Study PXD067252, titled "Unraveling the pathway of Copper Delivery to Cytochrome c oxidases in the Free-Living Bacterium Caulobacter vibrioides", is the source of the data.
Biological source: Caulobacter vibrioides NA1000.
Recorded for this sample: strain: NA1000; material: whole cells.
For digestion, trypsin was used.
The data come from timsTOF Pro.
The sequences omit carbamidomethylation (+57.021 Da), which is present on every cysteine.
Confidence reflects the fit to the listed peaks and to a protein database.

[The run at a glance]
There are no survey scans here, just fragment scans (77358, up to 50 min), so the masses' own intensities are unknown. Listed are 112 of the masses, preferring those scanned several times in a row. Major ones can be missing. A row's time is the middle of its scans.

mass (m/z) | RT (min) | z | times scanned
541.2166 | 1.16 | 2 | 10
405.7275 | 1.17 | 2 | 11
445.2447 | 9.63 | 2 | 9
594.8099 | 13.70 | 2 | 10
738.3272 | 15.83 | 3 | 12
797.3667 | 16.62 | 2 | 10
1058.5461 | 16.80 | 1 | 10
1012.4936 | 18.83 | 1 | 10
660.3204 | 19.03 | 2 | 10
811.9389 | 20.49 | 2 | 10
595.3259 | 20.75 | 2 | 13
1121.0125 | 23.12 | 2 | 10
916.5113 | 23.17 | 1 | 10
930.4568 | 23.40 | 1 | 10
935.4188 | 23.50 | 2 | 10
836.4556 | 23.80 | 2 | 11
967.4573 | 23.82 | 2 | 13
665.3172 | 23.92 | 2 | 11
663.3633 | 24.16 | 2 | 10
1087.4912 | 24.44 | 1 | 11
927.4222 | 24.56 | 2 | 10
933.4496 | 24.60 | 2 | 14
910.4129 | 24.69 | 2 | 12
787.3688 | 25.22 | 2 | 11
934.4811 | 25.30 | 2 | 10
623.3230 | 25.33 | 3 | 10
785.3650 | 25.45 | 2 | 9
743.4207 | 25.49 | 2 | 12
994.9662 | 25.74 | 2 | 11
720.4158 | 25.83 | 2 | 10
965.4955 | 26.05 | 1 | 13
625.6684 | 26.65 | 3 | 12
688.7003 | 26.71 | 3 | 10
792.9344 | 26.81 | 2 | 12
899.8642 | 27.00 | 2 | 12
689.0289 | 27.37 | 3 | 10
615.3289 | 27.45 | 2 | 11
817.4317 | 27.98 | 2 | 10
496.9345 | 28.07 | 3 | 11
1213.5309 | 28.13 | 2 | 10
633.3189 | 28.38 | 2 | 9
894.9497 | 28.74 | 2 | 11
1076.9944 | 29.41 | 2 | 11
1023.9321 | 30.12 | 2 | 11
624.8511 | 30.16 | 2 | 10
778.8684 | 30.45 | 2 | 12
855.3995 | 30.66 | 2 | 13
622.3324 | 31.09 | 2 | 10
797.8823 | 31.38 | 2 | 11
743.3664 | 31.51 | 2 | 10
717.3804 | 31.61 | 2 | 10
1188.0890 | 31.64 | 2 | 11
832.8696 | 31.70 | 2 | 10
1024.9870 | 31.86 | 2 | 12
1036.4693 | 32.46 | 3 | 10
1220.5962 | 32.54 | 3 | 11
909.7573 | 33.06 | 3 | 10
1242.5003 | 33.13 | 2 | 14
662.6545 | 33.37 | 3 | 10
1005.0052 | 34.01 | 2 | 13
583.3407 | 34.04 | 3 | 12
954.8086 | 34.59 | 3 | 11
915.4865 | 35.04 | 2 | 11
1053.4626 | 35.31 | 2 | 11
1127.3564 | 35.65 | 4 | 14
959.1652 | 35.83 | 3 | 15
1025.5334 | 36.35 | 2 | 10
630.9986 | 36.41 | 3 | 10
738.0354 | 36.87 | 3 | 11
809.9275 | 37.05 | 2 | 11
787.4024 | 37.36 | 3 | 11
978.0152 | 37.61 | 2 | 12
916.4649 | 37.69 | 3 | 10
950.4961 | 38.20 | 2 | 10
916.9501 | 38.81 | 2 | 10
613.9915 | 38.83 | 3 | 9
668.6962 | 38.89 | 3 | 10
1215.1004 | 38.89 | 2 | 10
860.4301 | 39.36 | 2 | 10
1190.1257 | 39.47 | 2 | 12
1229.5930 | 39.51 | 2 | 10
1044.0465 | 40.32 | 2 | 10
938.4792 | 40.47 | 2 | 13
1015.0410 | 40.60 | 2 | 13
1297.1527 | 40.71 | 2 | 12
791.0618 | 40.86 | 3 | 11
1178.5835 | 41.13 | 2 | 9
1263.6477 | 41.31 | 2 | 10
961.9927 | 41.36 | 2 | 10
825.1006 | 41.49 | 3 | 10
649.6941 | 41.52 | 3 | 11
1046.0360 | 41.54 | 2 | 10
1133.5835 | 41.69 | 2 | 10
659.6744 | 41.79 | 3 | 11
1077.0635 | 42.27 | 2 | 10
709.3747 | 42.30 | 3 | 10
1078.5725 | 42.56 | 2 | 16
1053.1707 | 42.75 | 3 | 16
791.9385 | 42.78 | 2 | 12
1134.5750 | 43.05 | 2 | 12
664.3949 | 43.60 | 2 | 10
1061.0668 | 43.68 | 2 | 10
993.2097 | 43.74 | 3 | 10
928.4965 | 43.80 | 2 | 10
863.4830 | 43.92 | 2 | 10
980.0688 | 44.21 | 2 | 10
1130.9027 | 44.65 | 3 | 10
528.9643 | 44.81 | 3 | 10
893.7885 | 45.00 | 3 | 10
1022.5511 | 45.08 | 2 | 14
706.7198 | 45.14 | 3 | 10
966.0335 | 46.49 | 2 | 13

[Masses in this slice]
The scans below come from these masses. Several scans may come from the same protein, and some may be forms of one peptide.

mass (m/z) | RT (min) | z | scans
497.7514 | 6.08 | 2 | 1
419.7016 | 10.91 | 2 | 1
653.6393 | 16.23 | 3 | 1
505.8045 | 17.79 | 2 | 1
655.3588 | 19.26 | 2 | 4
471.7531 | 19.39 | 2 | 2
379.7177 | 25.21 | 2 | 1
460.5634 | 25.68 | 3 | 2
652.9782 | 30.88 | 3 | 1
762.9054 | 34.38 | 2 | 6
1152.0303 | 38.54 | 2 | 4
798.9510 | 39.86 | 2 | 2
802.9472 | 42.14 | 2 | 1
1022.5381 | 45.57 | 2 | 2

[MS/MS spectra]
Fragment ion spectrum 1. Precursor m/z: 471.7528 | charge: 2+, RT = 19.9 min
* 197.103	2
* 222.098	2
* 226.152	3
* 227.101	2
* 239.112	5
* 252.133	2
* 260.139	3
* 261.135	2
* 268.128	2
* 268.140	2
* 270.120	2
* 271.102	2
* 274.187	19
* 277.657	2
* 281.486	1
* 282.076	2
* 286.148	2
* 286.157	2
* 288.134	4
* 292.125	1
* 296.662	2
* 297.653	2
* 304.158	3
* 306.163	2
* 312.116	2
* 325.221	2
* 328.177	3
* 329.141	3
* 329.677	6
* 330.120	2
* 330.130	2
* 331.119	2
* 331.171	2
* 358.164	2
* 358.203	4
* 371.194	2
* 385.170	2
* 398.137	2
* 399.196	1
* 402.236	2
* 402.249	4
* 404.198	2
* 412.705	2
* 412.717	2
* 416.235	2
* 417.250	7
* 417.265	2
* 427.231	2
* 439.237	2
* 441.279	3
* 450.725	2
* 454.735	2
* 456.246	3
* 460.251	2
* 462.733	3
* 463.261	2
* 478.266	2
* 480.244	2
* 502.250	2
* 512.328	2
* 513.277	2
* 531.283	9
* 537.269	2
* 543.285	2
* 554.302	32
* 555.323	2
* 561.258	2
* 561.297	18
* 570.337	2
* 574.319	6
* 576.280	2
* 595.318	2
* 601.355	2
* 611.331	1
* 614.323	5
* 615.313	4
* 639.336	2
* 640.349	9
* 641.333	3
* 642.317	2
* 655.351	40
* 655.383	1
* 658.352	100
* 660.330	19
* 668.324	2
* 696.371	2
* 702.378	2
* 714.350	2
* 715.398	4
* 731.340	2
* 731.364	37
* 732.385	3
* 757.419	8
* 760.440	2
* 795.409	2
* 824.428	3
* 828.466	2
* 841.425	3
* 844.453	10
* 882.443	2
Annotated peaks: 268.128 [b3-17]; 274.187 [y2]; 329.677 [y6(2+)]; 385.170 [int PTAD]; 427.231 [y8-18(2+)]; 460.251 [y4]; 537.269 [b6-17]; 543.285 [y5-18]; 561.297 [y5]; 640.349 [y6-18]; 641.333 [y6-17]; 658.352 [y6]; 757.419 [y7]
Best candidate: ANVPTADVR (0.99)
Protein: Cystine-binding protein (CCNA_01508, A0A0H3C890)

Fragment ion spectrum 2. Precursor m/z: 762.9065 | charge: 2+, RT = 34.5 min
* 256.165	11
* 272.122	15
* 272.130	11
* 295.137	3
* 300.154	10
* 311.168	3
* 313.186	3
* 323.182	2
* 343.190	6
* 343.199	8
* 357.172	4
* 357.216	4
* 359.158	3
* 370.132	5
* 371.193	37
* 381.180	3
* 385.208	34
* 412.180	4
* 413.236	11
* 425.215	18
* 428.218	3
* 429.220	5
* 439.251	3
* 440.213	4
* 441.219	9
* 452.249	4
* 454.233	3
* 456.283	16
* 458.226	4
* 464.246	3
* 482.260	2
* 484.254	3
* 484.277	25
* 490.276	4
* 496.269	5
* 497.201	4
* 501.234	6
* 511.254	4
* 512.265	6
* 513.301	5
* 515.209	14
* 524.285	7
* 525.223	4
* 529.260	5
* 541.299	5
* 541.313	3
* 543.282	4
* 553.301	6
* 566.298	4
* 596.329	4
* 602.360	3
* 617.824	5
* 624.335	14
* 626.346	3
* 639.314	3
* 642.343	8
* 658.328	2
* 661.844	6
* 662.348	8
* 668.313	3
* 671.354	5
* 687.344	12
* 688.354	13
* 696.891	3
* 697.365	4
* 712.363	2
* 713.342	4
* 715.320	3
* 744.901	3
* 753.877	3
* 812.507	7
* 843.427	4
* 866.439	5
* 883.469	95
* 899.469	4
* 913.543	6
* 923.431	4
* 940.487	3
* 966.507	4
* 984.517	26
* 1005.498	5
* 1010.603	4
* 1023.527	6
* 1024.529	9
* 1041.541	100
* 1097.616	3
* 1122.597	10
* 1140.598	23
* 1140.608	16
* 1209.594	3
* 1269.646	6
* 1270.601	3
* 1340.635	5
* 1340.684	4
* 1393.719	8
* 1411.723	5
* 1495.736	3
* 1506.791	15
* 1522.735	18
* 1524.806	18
Annotated peaks: 256.165 [b3]; 272.122 [int AAE]; 300.154 [int AEV]; 357.216 [a4]; 371.193 [int AAEV]; 385.208 [b4]; 425.215 [y3]; 456.283 [a5]; 484.254 [y8-17(2+)]; 484.277 [b5]; 512.265 [y9-18(2+)]; 513.301 [a6]; 524.285 [y4]; 541.299 [b6]; 624.335 [b7-18]; 642.343 [b7]; 661.844 [y12-18(2+)]; 662.348 [y12-18(2+) M+1]; 687.344 [y5]; 697.365 [y13-18(2+)]; 866.439 [y7-17]; 883.469 [y7]; 966.507 [y8-18]; 984.517 [y8]; 1023.527 [y9-18]; 1041.541 [y9]; 1122.597 [y10-18]; 1140.608 [y10]; 1269.646 [y11]; 1340.684 [y12]; 1393.719 [y13-18]; 1411.723 [y13]; 1524.806 [precursor]
Best candidate: IAAEVGTPVYVYSR (0.99)
Protein: Diaminopimelate decarboxylase (lysA, A0A0H3C9G7)
Likely co-fragmented peptide: DPTNSPTPLIQVSR (2+), giving 515.209 [b5]; 602.360 [y5]; 913.543 [y8]; 1010.603 [y9]

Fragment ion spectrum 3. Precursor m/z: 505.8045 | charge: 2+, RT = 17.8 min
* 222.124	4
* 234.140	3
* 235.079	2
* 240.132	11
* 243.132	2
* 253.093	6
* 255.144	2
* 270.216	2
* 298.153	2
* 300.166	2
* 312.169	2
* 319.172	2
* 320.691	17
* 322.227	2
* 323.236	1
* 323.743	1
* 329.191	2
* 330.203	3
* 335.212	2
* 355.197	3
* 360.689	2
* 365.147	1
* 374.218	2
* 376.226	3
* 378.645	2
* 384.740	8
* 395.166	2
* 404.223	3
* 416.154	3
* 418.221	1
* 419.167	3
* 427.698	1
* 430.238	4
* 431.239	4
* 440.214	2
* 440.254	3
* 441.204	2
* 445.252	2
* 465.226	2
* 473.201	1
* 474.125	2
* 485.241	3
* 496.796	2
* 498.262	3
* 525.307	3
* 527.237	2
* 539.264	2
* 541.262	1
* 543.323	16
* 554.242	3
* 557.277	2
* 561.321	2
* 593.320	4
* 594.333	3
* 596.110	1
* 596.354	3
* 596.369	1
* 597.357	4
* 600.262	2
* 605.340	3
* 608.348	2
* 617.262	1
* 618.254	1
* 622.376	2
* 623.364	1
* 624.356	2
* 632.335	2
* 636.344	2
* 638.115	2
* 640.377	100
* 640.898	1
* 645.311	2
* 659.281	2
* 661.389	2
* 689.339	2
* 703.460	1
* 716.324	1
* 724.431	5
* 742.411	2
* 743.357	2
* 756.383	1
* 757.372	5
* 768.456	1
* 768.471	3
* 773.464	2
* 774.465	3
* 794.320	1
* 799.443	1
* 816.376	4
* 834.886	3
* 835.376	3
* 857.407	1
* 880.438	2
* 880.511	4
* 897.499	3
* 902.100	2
Annotated peaks: 243.132 [b2]; 312.169 [y3-17]; 320.691 [y6(2+)]; 329.191 [y3]; 355.197 [int EKP]; 376.226 [y7-17(2+)]; 384.740 [y7(2+)]; 430.238 [y4]; 440.254 [y8-18(2+)]; 496.796 [precursor-18(2+)]; 525.307 [y5-18]; 543.323 [y5]; 640.377 [y6]; 768.471 [y7]; 897.499 [y8]
Best candidate: LEKPITPGR (0.99)
Protein: Two-component receiver domain protein (CCNA_03395, A0A0H3CD58)

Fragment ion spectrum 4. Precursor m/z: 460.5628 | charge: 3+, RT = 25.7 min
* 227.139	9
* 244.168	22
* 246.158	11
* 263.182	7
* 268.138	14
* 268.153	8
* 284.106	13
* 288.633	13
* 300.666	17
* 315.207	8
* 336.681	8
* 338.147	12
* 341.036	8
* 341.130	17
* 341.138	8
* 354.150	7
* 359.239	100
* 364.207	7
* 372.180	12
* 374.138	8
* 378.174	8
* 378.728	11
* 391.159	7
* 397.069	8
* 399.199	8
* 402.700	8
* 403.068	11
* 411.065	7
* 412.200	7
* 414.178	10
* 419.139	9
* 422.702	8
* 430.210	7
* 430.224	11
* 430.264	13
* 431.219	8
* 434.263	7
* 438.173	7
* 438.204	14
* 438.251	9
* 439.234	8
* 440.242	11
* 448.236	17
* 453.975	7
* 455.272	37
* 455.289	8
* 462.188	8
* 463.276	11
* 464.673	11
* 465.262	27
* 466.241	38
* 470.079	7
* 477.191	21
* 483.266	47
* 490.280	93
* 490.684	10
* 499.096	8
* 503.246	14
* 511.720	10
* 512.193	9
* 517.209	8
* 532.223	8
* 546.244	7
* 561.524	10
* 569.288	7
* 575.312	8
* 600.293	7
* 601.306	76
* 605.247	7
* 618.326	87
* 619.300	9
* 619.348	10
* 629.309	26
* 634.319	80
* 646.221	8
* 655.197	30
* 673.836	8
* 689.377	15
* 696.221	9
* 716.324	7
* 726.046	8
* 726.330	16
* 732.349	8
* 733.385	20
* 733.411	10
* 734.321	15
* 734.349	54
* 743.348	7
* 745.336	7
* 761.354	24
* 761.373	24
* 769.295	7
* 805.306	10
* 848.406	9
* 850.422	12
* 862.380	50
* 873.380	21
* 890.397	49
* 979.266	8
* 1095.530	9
Annotated peaks: 246.158 [y2]; 268.138 [b2-17]; 359.239 [y3]; 364.207 [b3-18]; 372.180 [b6-18(2+)]; 455.272 [a4]; 466.241 [b4-17]; 483.266 [b4]; 490.280 [y4]; 601.306 [y5-18]; 629.309 [b5-17]; 734.349 [y6]; 743.348 [b6-18]; 761.354 [b6]; 890.397 [b7]
Best candidate: QRPTYDEMLAR (0.99)
Protein: Diaminopimelate decarboxylase (lysA, A0A0H3C9G7)

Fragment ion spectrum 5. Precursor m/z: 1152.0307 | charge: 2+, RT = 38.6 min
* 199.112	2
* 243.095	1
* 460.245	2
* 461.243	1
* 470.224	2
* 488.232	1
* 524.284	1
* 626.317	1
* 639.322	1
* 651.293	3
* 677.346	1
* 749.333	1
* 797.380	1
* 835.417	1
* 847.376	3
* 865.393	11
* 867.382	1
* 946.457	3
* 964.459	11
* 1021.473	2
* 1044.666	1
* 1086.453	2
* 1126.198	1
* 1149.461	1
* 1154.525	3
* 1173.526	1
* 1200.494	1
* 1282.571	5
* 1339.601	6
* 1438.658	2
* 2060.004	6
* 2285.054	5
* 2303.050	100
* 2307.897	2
Annotated peaks: 470.224 [b5-18]; 488.232 [b5]; 524.284 [y4]; 639.322 [y5]; 651.293 [b6]; 797.380 [y7]; 847.376 [b8-18]; 865.393 [b8]; 946.457 [b9-18]; 964.459 [b9]; 1021.473 [b10]; 1086.453 [y9]; 1282.571 [y11]; 1339.601 [y12]; 1438.658 [y13]; 2303.050 [precursor]
Best candidate: TGETVYDVVGPVCETGDTFTR (0.90)
Protein: Diaminopimelate decarboxylase (lysA, A0A0H3C9G7)

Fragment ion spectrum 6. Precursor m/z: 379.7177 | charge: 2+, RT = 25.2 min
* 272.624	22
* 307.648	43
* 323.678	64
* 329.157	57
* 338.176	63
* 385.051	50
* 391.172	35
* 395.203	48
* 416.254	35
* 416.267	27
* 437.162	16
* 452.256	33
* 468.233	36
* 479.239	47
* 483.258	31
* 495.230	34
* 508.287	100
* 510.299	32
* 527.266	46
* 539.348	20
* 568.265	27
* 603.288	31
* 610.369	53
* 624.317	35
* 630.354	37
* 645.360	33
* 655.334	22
Annotated peaks: nothing assigned
Best candidate: no reliable match

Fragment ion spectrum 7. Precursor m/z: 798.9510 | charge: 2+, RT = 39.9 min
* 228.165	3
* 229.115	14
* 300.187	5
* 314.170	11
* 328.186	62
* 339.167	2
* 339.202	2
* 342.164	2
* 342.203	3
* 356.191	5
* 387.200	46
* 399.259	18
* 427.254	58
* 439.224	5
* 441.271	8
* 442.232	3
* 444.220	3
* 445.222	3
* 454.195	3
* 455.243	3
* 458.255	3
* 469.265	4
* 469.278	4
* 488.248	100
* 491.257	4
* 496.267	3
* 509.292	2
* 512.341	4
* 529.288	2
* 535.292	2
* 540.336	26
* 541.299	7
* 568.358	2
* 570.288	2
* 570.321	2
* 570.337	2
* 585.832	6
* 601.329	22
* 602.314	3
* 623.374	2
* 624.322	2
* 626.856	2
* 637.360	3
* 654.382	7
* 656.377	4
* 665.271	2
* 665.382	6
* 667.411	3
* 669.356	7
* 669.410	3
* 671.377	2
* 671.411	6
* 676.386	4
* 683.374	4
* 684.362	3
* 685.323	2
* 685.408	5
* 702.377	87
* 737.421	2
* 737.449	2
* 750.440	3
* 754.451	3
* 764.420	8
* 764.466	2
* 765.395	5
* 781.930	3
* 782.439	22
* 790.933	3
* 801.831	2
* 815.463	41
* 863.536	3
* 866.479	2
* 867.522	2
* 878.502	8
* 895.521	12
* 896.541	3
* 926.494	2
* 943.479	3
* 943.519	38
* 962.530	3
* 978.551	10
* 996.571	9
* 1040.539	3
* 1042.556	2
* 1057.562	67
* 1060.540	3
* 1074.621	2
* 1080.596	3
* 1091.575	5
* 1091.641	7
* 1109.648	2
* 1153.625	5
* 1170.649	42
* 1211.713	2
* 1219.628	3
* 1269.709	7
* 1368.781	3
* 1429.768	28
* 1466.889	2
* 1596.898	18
Annotated peaks: 229.115 [b2]; 300.187 [a3]; 314.170 [int DVV]; 328.186 [b3]; 356.191 [int INQ]; 387.200 [y3]; 399.259 [a4]; 427.254 [b4]; 469.278 [int INQI]; 488.248 [y4]; 512.341 [a5]; 529.288 [y9(2+)]; 540.336 [b5]; 585.832 [y10(2+)]; 601.329 [y5]; 626.856 [y11-17(2+)]; 637.360 [b6-17]; 654.382 [b6]; 676.386 [y12-17(2+)]; 684.362 [y6-18]; 702.377 [y6]; 764.420 [b7-18]; 782.439 [b7]; 815.463 [y7]; 867.522 [a8]; 878.502 [b8-17]; 895.521 [b8]; 926.494 [y8-17]; 943.519 [y8]; 978.551 [b9-18]; 996.571 [b9]; 1040.539 [y9-17]; 1057.562 [y9]; 1091.641 [b10-18]; 1109.648 [b10]; 1153.625 [y10-17]; 1170.649 [y10]; 1269.709 [y11]; 1368.781 [y12]; 1596.898 [precursor]
Best candidate: IDVVINQITITPDR (0.99)
Protein: Cystine-binding protein (CCNA_01508, A0A0H3C890)

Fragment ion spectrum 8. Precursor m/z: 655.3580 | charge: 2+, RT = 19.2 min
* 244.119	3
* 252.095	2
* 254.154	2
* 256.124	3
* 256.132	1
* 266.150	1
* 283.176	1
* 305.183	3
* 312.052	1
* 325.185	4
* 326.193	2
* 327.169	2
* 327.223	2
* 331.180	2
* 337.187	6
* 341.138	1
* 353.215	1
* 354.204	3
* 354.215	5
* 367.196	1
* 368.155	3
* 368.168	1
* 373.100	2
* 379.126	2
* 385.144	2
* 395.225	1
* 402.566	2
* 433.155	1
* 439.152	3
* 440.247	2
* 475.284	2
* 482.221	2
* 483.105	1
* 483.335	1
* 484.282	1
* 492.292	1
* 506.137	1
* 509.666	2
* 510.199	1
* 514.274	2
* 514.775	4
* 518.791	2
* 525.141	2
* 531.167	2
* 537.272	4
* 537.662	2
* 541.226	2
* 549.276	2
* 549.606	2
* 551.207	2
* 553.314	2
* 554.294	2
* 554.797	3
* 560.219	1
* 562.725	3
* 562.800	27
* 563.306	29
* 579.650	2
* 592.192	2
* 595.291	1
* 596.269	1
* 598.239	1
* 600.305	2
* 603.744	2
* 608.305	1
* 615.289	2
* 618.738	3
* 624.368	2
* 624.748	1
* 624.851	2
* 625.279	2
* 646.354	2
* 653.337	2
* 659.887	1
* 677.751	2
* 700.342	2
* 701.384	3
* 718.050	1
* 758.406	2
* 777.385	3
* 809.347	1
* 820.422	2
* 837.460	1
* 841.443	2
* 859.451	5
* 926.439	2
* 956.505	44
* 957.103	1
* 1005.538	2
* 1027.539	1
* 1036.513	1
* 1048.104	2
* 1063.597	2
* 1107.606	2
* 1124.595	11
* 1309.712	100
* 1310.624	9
Annotated peaks: 266.150 [b3-17]; 283.176 [b3]; 305.183 [y3]; 327.169 [int APTG]; 337.187 [b4-17]; 354.215 [b4]; 367.196 [int PAPT]; 475.284 [y5]; 482.221 [int PTGPE]; 514.274 [y11(2+)]; 554.294 [y12-17(2+)]; 562.800 [y12(2+)]; 563.306 [y12(2+) M+1]; 646.354 [precursor-18(2+)]; 701.384 [y7]; 758.406 [y8]; 841.443 [y9-18]; 859.451 [y9]; 956.505 [y10]; 1005.538 [b11]; 1027.539 [y11]; 1124.595 [y12]; 1309.712 [precursor]
Best candidate: GKPAPTGPEGLTGK (0.99)
Protein: Cystine-binding protein (CCNA_01508, A0A0H3C890)

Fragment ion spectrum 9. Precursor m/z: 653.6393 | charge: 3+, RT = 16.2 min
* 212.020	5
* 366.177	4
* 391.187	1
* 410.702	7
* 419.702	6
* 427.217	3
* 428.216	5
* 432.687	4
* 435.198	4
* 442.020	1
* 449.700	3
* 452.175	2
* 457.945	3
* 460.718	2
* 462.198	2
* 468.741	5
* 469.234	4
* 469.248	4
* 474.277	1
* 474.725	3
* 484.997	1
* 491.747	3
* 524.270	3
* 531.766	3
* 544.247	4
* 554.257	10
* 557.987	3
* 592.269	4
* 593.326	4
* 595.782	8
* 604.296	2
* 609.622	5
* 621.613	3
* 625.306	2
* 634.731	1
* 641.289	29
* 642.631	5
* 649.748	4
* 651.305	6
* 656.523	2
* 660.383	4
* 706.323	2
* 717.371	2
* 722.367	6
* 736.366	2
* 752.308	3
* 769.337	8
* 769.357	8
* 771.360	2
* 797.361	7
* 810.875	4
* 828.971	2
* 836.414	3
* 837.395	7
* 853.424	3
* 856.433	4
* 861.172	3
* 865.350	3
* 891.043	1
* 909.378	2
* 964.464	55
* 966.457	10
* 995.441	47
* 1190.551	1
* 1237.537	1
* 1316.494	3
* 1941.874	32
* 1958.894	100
Annotated peaks: 366.177 [b3]; 391.187 [y3]; 449.700 [y7(2+)]; 554.257 [y4]; 593.326 [b5]; 595.782 [b10(2+)]; 641.289 [y5]; 651.305 [b11-17(2+)]; 722.367 [b6]; 752.308 [y6-17]; 769.357 [y6]; 797.361 [y13(2+)]; 836.414 [b7]; 964.464 [b8]; 995.441 [y8]; 1190.551 [b10]; 1237.537 [y10]; 1958.894 [precursor]
Best candidate: DLHRAENQPEQSYSER (0.99)
Protein: CarD-family transcriptional regulator (CCNA_00690, A0A0H3C7K7)

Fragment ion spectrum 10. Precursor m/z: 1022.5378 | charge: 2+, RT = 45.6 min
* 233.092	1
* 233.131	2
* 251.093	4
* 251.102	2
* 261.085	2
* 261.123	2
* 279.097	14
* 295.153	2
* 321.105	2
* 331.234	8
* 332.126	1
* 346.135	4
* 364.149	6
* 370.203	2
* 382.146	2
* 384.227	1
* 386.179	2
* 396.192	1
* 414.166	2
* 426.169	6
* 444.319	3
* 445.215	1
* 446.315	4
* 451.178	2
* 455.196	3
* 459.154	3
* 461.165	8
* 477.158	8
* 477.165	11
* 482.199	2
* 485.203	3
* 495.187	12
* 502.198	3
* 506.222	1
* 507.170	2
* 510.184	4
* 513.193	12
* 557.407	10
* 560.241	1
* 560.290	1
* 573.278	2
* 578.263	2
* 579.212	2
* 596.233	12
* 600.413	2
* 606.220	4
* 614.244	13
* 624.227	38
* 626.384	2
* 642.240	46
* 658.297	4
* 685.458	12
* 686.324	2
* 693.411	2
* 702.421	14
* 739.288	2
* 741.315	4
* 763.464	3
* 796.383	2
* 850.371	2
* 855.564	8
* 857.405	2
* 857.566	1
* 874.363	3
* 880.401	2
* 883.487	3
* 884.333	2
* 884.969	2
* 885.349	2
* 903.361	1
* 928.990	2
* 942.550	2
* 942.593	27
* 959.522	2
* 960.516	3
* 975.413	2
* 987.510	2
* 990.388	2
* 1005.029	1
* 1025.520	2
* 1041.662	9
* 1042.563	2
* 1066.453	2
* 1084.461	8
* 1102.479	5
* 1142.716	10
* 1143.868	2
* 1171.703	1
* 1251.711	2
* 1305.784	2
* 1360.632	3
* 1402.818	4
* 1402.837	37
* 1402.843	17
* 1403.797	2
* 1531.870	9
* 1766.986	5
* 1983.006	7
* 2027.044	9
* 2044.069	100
Annotated peaks: 251.102 [a2]; 261.085 [b2-18]; 261.123 [int PY]; 279.097 [b2]; 331.234 [y3]; 364.149 [int FSE]; 426.169 [b3]; 444.319 [y4]; 485.203 [a4]; 495.187 [b4-18]; 513.193 [b4]; 557.407 [y5]; 614.244 [a5]; 624.227 [b5-18]; 642.240 [b5]; 685.458 [y6]; 693.411 [y13-17(2+)]; 739.288 [b6]; 855.564 [y8]; 883.487 [y16(2+)]; 884.333 [b7-18]; 942.593 [y9]; 1041.662 [y10]; 1084.461 [b9-18]; 1102.479 [b9]; 1142.716 [y11]; 1305.784 [y12]; 1402.837 [y13]; 1531.870 [y14]; 2044.069 [precursor]
Best candidate: YDFSEPYTVSGIQIIALK (0.99)
Protein: Cystine-binding protein (CCNA_01508, A0A0H3C890)

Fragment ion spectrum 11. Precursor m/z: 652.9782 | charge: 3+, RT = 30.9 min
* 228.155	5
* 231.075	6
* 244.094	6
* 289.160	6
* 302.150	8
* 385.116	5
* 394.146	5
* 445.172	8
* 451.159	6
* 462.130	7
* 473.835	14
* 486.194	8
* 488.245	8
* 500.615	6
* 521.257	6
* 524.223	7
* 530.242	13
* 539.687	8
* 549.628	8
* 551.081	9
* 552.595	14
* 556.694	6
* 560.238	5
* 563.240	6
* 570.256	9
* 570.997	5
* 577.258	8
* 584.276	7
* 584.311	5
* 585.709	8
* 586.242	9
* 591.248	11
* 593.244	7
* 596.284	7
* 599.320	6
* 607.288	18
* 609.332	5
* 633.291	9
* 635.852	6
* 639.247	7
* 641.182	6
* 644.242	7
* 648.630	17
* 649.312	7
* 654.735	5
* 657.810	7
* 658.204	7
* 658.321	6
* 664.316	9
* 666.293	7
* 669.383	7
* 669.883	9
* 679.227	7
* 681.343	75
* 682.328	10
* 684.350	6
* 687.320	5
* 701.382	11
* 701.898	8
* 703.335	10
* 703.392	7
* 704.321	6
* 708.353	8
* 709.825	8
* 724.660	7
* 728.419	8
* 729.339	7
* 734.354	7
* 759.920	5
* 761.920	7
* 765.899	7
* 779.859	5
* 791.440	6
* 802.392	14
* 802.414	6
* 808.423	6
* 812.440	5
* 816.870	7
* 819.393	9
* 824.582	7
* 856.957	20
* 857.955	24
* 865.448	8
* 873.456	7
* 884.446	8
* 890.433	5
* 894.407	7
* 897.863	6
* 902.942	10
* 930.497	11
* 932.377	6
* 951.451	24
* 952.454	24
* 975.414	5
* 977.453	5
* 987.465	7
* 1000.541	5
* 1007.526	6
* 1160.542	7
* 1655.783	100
Annotated peaks: 289.160 [y2]; 302.150 [b3]; 552.595 [y15(3+)]; 584.276 [y5]; 649.312 [b6]; 664.316 [y6-17]; 681.343 [y6]; 704.321 [int PSYNEI]; 779.859 [y14(2+)]; 819.393 [y15-18(2+)]; 952.454 [y9]; 987.465 [b9-18]; 1655.783 [y15]
Best candidate: AVMPSYNEIDGVPSHANR (0.90)
Protein: beta-glucosidase (CCNA_03149, A0A0H3CBJ4)

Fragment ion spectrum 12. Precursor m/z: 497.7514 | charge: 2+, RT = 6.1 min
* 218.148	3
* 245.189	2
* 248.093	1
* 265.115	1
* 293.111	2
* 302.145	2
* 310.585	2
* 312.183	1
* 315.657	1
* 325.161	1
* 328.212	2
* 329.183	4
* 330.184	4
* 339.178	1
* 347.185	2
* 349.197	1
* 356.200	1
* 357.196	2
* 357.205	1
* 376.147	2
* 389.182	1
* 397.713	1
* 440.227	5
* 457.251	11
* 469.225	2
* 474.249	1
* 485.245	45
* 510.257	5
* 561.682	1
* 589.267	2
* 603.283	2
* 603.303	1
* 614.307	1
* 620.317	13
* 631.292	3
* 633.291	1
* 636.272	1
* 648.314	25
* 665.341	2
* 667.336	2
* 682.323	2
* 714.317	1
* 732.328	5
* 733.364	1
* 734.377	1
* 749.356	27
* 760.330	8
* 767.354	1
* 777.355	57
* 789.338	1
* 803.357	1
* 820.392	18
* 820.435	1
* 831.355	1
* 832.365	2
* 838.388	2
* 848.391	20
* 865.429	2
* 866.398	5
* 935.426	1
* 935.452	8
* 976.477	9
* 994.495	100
Annotated peaks: 218.148 [y2]; 293.111 [int EY]; 315.657 [b5-18(2+)]; 328.212 [a3]; 329.183 [y3-18]; 339.178 [b3-17]; 356.200 [b3]; 389.182 [b6(2+)]; 457.251 [a4]; 485.245 [b4]; 510.257 [y4]; 620.317 [a5]; 631.292 [b5-17]; 648.314 [b5]; 749.356 [y6-18]; 760.330 [b6-17]; 767.354 [y6]; 777.355 [b6]; 820.392 [y7-18]; 831.355 [b7-17]; 838.388 [y7]; 848.391 [b7]; 994.495 [precursor]
Best candidate: RAQEYEAK (0.99)
Protein: CarD-family transcriptional regulator (CCNA_00690, A0A0H3C7K7)

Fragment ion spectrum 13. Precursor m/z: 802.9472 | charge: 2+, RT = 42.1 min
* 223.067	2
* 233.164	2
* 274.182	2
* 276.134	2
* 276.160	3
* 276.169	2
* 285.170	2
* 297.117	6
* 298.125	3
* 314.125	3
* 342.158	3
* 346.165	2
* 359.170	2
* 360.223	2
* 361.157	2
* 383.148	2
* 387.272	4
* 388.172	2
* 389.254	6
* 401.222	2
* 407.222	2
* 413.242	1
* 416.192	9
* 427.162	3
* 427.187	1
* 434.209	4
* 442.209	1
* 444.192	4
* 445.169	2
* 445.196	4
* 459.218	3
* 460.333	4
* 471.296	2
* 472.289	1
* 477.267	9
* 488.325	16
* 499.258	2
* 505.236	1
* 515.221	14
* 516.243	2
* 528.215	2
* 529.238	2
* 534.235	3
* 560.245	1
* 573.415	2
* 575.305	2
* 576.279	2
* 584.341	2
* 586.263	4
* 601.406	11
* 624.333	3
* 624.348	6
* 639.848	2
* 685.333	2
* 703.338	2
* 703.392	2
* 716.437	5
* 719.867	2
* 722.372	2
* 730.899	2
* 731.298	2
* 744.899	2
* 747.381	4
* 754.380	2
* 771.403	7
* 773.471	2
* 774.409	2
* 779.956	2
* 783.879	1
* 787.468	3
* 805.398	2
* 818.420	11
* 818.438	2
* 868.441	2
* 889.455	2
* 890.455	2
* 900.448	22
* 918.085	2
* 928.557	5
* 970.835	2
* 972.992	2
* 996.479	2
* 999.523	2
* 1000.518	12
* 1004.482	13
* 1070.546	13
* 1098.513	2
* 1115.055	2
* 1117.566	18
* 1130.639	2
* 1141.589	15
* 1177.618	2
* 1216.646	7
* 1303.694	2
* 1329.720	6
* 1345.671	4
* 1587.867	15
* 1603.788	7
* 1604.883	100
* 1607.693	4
Annotated peaks: 276.169 [b2]; 387.272 [y3]; 389.254 [b3]; 471.296 [b4-17]; 488.325 [b4]; 573.415 [a5]; 601.406 [b5]; 716.437 [b6]; 747.381 [y6]; 787.468 [b7]; 818.420 [y7]; 889.455 [y8]; 890.455 [y8 M+1]; 1004.482 [y9]; 1117.566 [y10]; 1216.646 [y11]; 1329.720 [y12]; 1604.883 [precursor]
Best candidate: KFLVIDAAMNDLVR (0.99)
Protein: Diaminopimelate decarboxylase (lysA, A0A0H3C9G7)

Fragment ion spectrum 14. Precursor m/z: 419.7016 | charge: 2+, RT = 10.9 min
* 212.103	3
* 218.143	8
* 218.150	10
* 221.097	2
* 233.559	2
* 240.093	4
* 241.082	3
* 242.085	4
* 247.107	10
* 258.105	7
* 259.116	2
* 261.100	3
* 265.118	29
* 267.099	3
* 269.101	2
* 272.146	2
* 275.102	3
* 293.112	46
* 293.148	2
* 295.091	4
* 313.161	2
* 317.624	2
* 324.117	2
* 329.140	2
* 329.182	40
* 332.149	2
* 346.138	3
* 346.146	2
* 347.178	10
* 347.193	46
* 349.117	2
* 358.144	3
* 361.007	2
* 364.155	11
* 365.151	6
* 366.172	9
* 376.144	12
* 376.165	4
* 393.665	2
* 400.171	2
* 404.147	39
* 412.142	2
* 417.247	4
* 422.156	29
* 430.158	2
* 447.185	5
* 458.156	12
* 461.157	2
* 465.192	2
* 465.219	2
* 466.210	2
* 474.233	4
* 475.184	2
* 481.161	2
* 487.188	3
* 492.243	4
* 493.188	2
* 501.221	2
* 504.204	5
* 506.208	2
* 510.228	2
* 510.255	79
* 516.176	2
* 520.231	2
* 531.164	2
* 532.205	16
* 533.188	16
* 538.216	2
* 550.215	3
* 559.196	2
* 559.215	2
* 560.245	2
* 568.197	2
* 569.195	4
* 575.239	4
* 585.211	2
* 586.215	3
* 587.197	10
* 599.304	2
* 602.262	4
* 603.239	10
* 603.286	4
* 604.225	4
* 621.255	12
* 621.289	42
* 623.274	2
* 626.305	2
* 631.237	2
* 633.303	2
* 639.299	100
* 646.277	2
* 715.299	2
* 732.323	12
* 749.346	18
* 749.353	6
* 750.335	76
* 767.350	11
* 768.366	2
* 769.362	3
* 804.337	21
Against scan 12, the neutral mass is about 156.10 Da lighter. Recurring here: scan 12's y2, y4 and y6. Moved by the same mass: scan 12's b4 to 329.140 (b3 here), b6 to 621.255 (b5 here).
Annotated peaks: 218.150 [y2]; 265.118 [int EY-28]; 275.102 [int EY-18]; 293.112 [int EY]; 329.140 [b3]; 329.182 [y3-18]; 347.193 [y3]; 404.147 [int EYE-18]; 422.156 [int EYE]; 475.184 [b4-17]; 492.243 [y4-18]; 510.255 [y4]; 550.215 [int QEYE]; 603.239 [b5-18]; 604.225 [b5-17]; 621.255 [b5]; 621.289 [y5-18]; 639.299 [y5]; 749.346 [y6-18]; 750.335 [y6-17]; 767.350 [y6]
Best candidate: AQEYEAK (0.99)
Protein: CarD-family transcriptional regulator (CCNA_00690, A0A0H3C7K7)

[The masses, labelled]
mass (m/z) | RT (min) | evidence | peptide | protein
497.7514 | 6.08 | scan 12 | RAQEYEAK | CarD-family transcriptional regulator (A0A0H3C7K7)
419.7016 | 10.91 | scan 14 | AQEYEAK | CarD-family transcriptional regulator (A0A0H3C7K7)
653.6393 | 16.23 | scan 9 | DLHRAENQPEQSYSER | CarD-family transcriptional regulator (A0A0H3C7K7)
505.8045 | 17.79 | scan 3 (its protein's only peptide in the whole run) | LEKPITPGR | Two-component receiver domain protein (A0A0H3CD58) (rests on one peptide)
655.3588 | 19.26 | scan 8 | GKPAPTGPEGLTGK | Cystine-binding protein (A0A0H3C890)
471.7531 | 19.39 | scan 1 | ANVPTADVR | Cystine-binding protein (A0A0H3C890)
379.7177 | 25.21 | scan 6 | unknown | -
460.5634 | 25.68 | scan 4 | QRPTYDEMLAR | lysA
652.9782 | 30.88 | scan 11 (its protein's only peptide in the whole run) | AVMPSYNEIDGVPSHANR | beta-glucosidase (A0A0H3CBJ4) (rests on one peptide)
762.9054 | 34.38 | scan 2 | IAAEVGTPVYVYSR | lysA
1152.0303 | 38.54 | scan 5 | TGETVYDVVGPVCETGDTFTR | lysA
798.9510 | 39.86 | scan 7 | IDVVINQITITPDR | Cystine-binding protein (A0A0H3C890)
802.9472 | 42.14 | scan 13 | KFLVIDAAMNDLVR | lysA
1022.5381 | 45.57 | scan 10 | YDFSEPYTVSGIQIIALK | Cystine-binding protein (A0A0H3C890)

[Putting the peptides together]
- Scans 1, 7, 8 and 10: 4 peptides of Cystine-binding protein (CCNA_01508, A0A0H3C890). These scans cover residues 99-112, 116-147 and 163-171 of its 261 residues.
- Scans 2, 4, 5 and 13: 4 peptides of Diaminopimelate decarboxylase (lysA, A0A0H3C9G7). These scans cover residues 21-34, 304-317, 334-354 and 404-414 of its 421 residues.
- Scans 9, 12 and 14: 3 peptides of CarD-family transcriptional regulator (CCNA_00690, A0A0H3C7K7). These scans cover residues 93-100 and 115-130 of its 167 residues.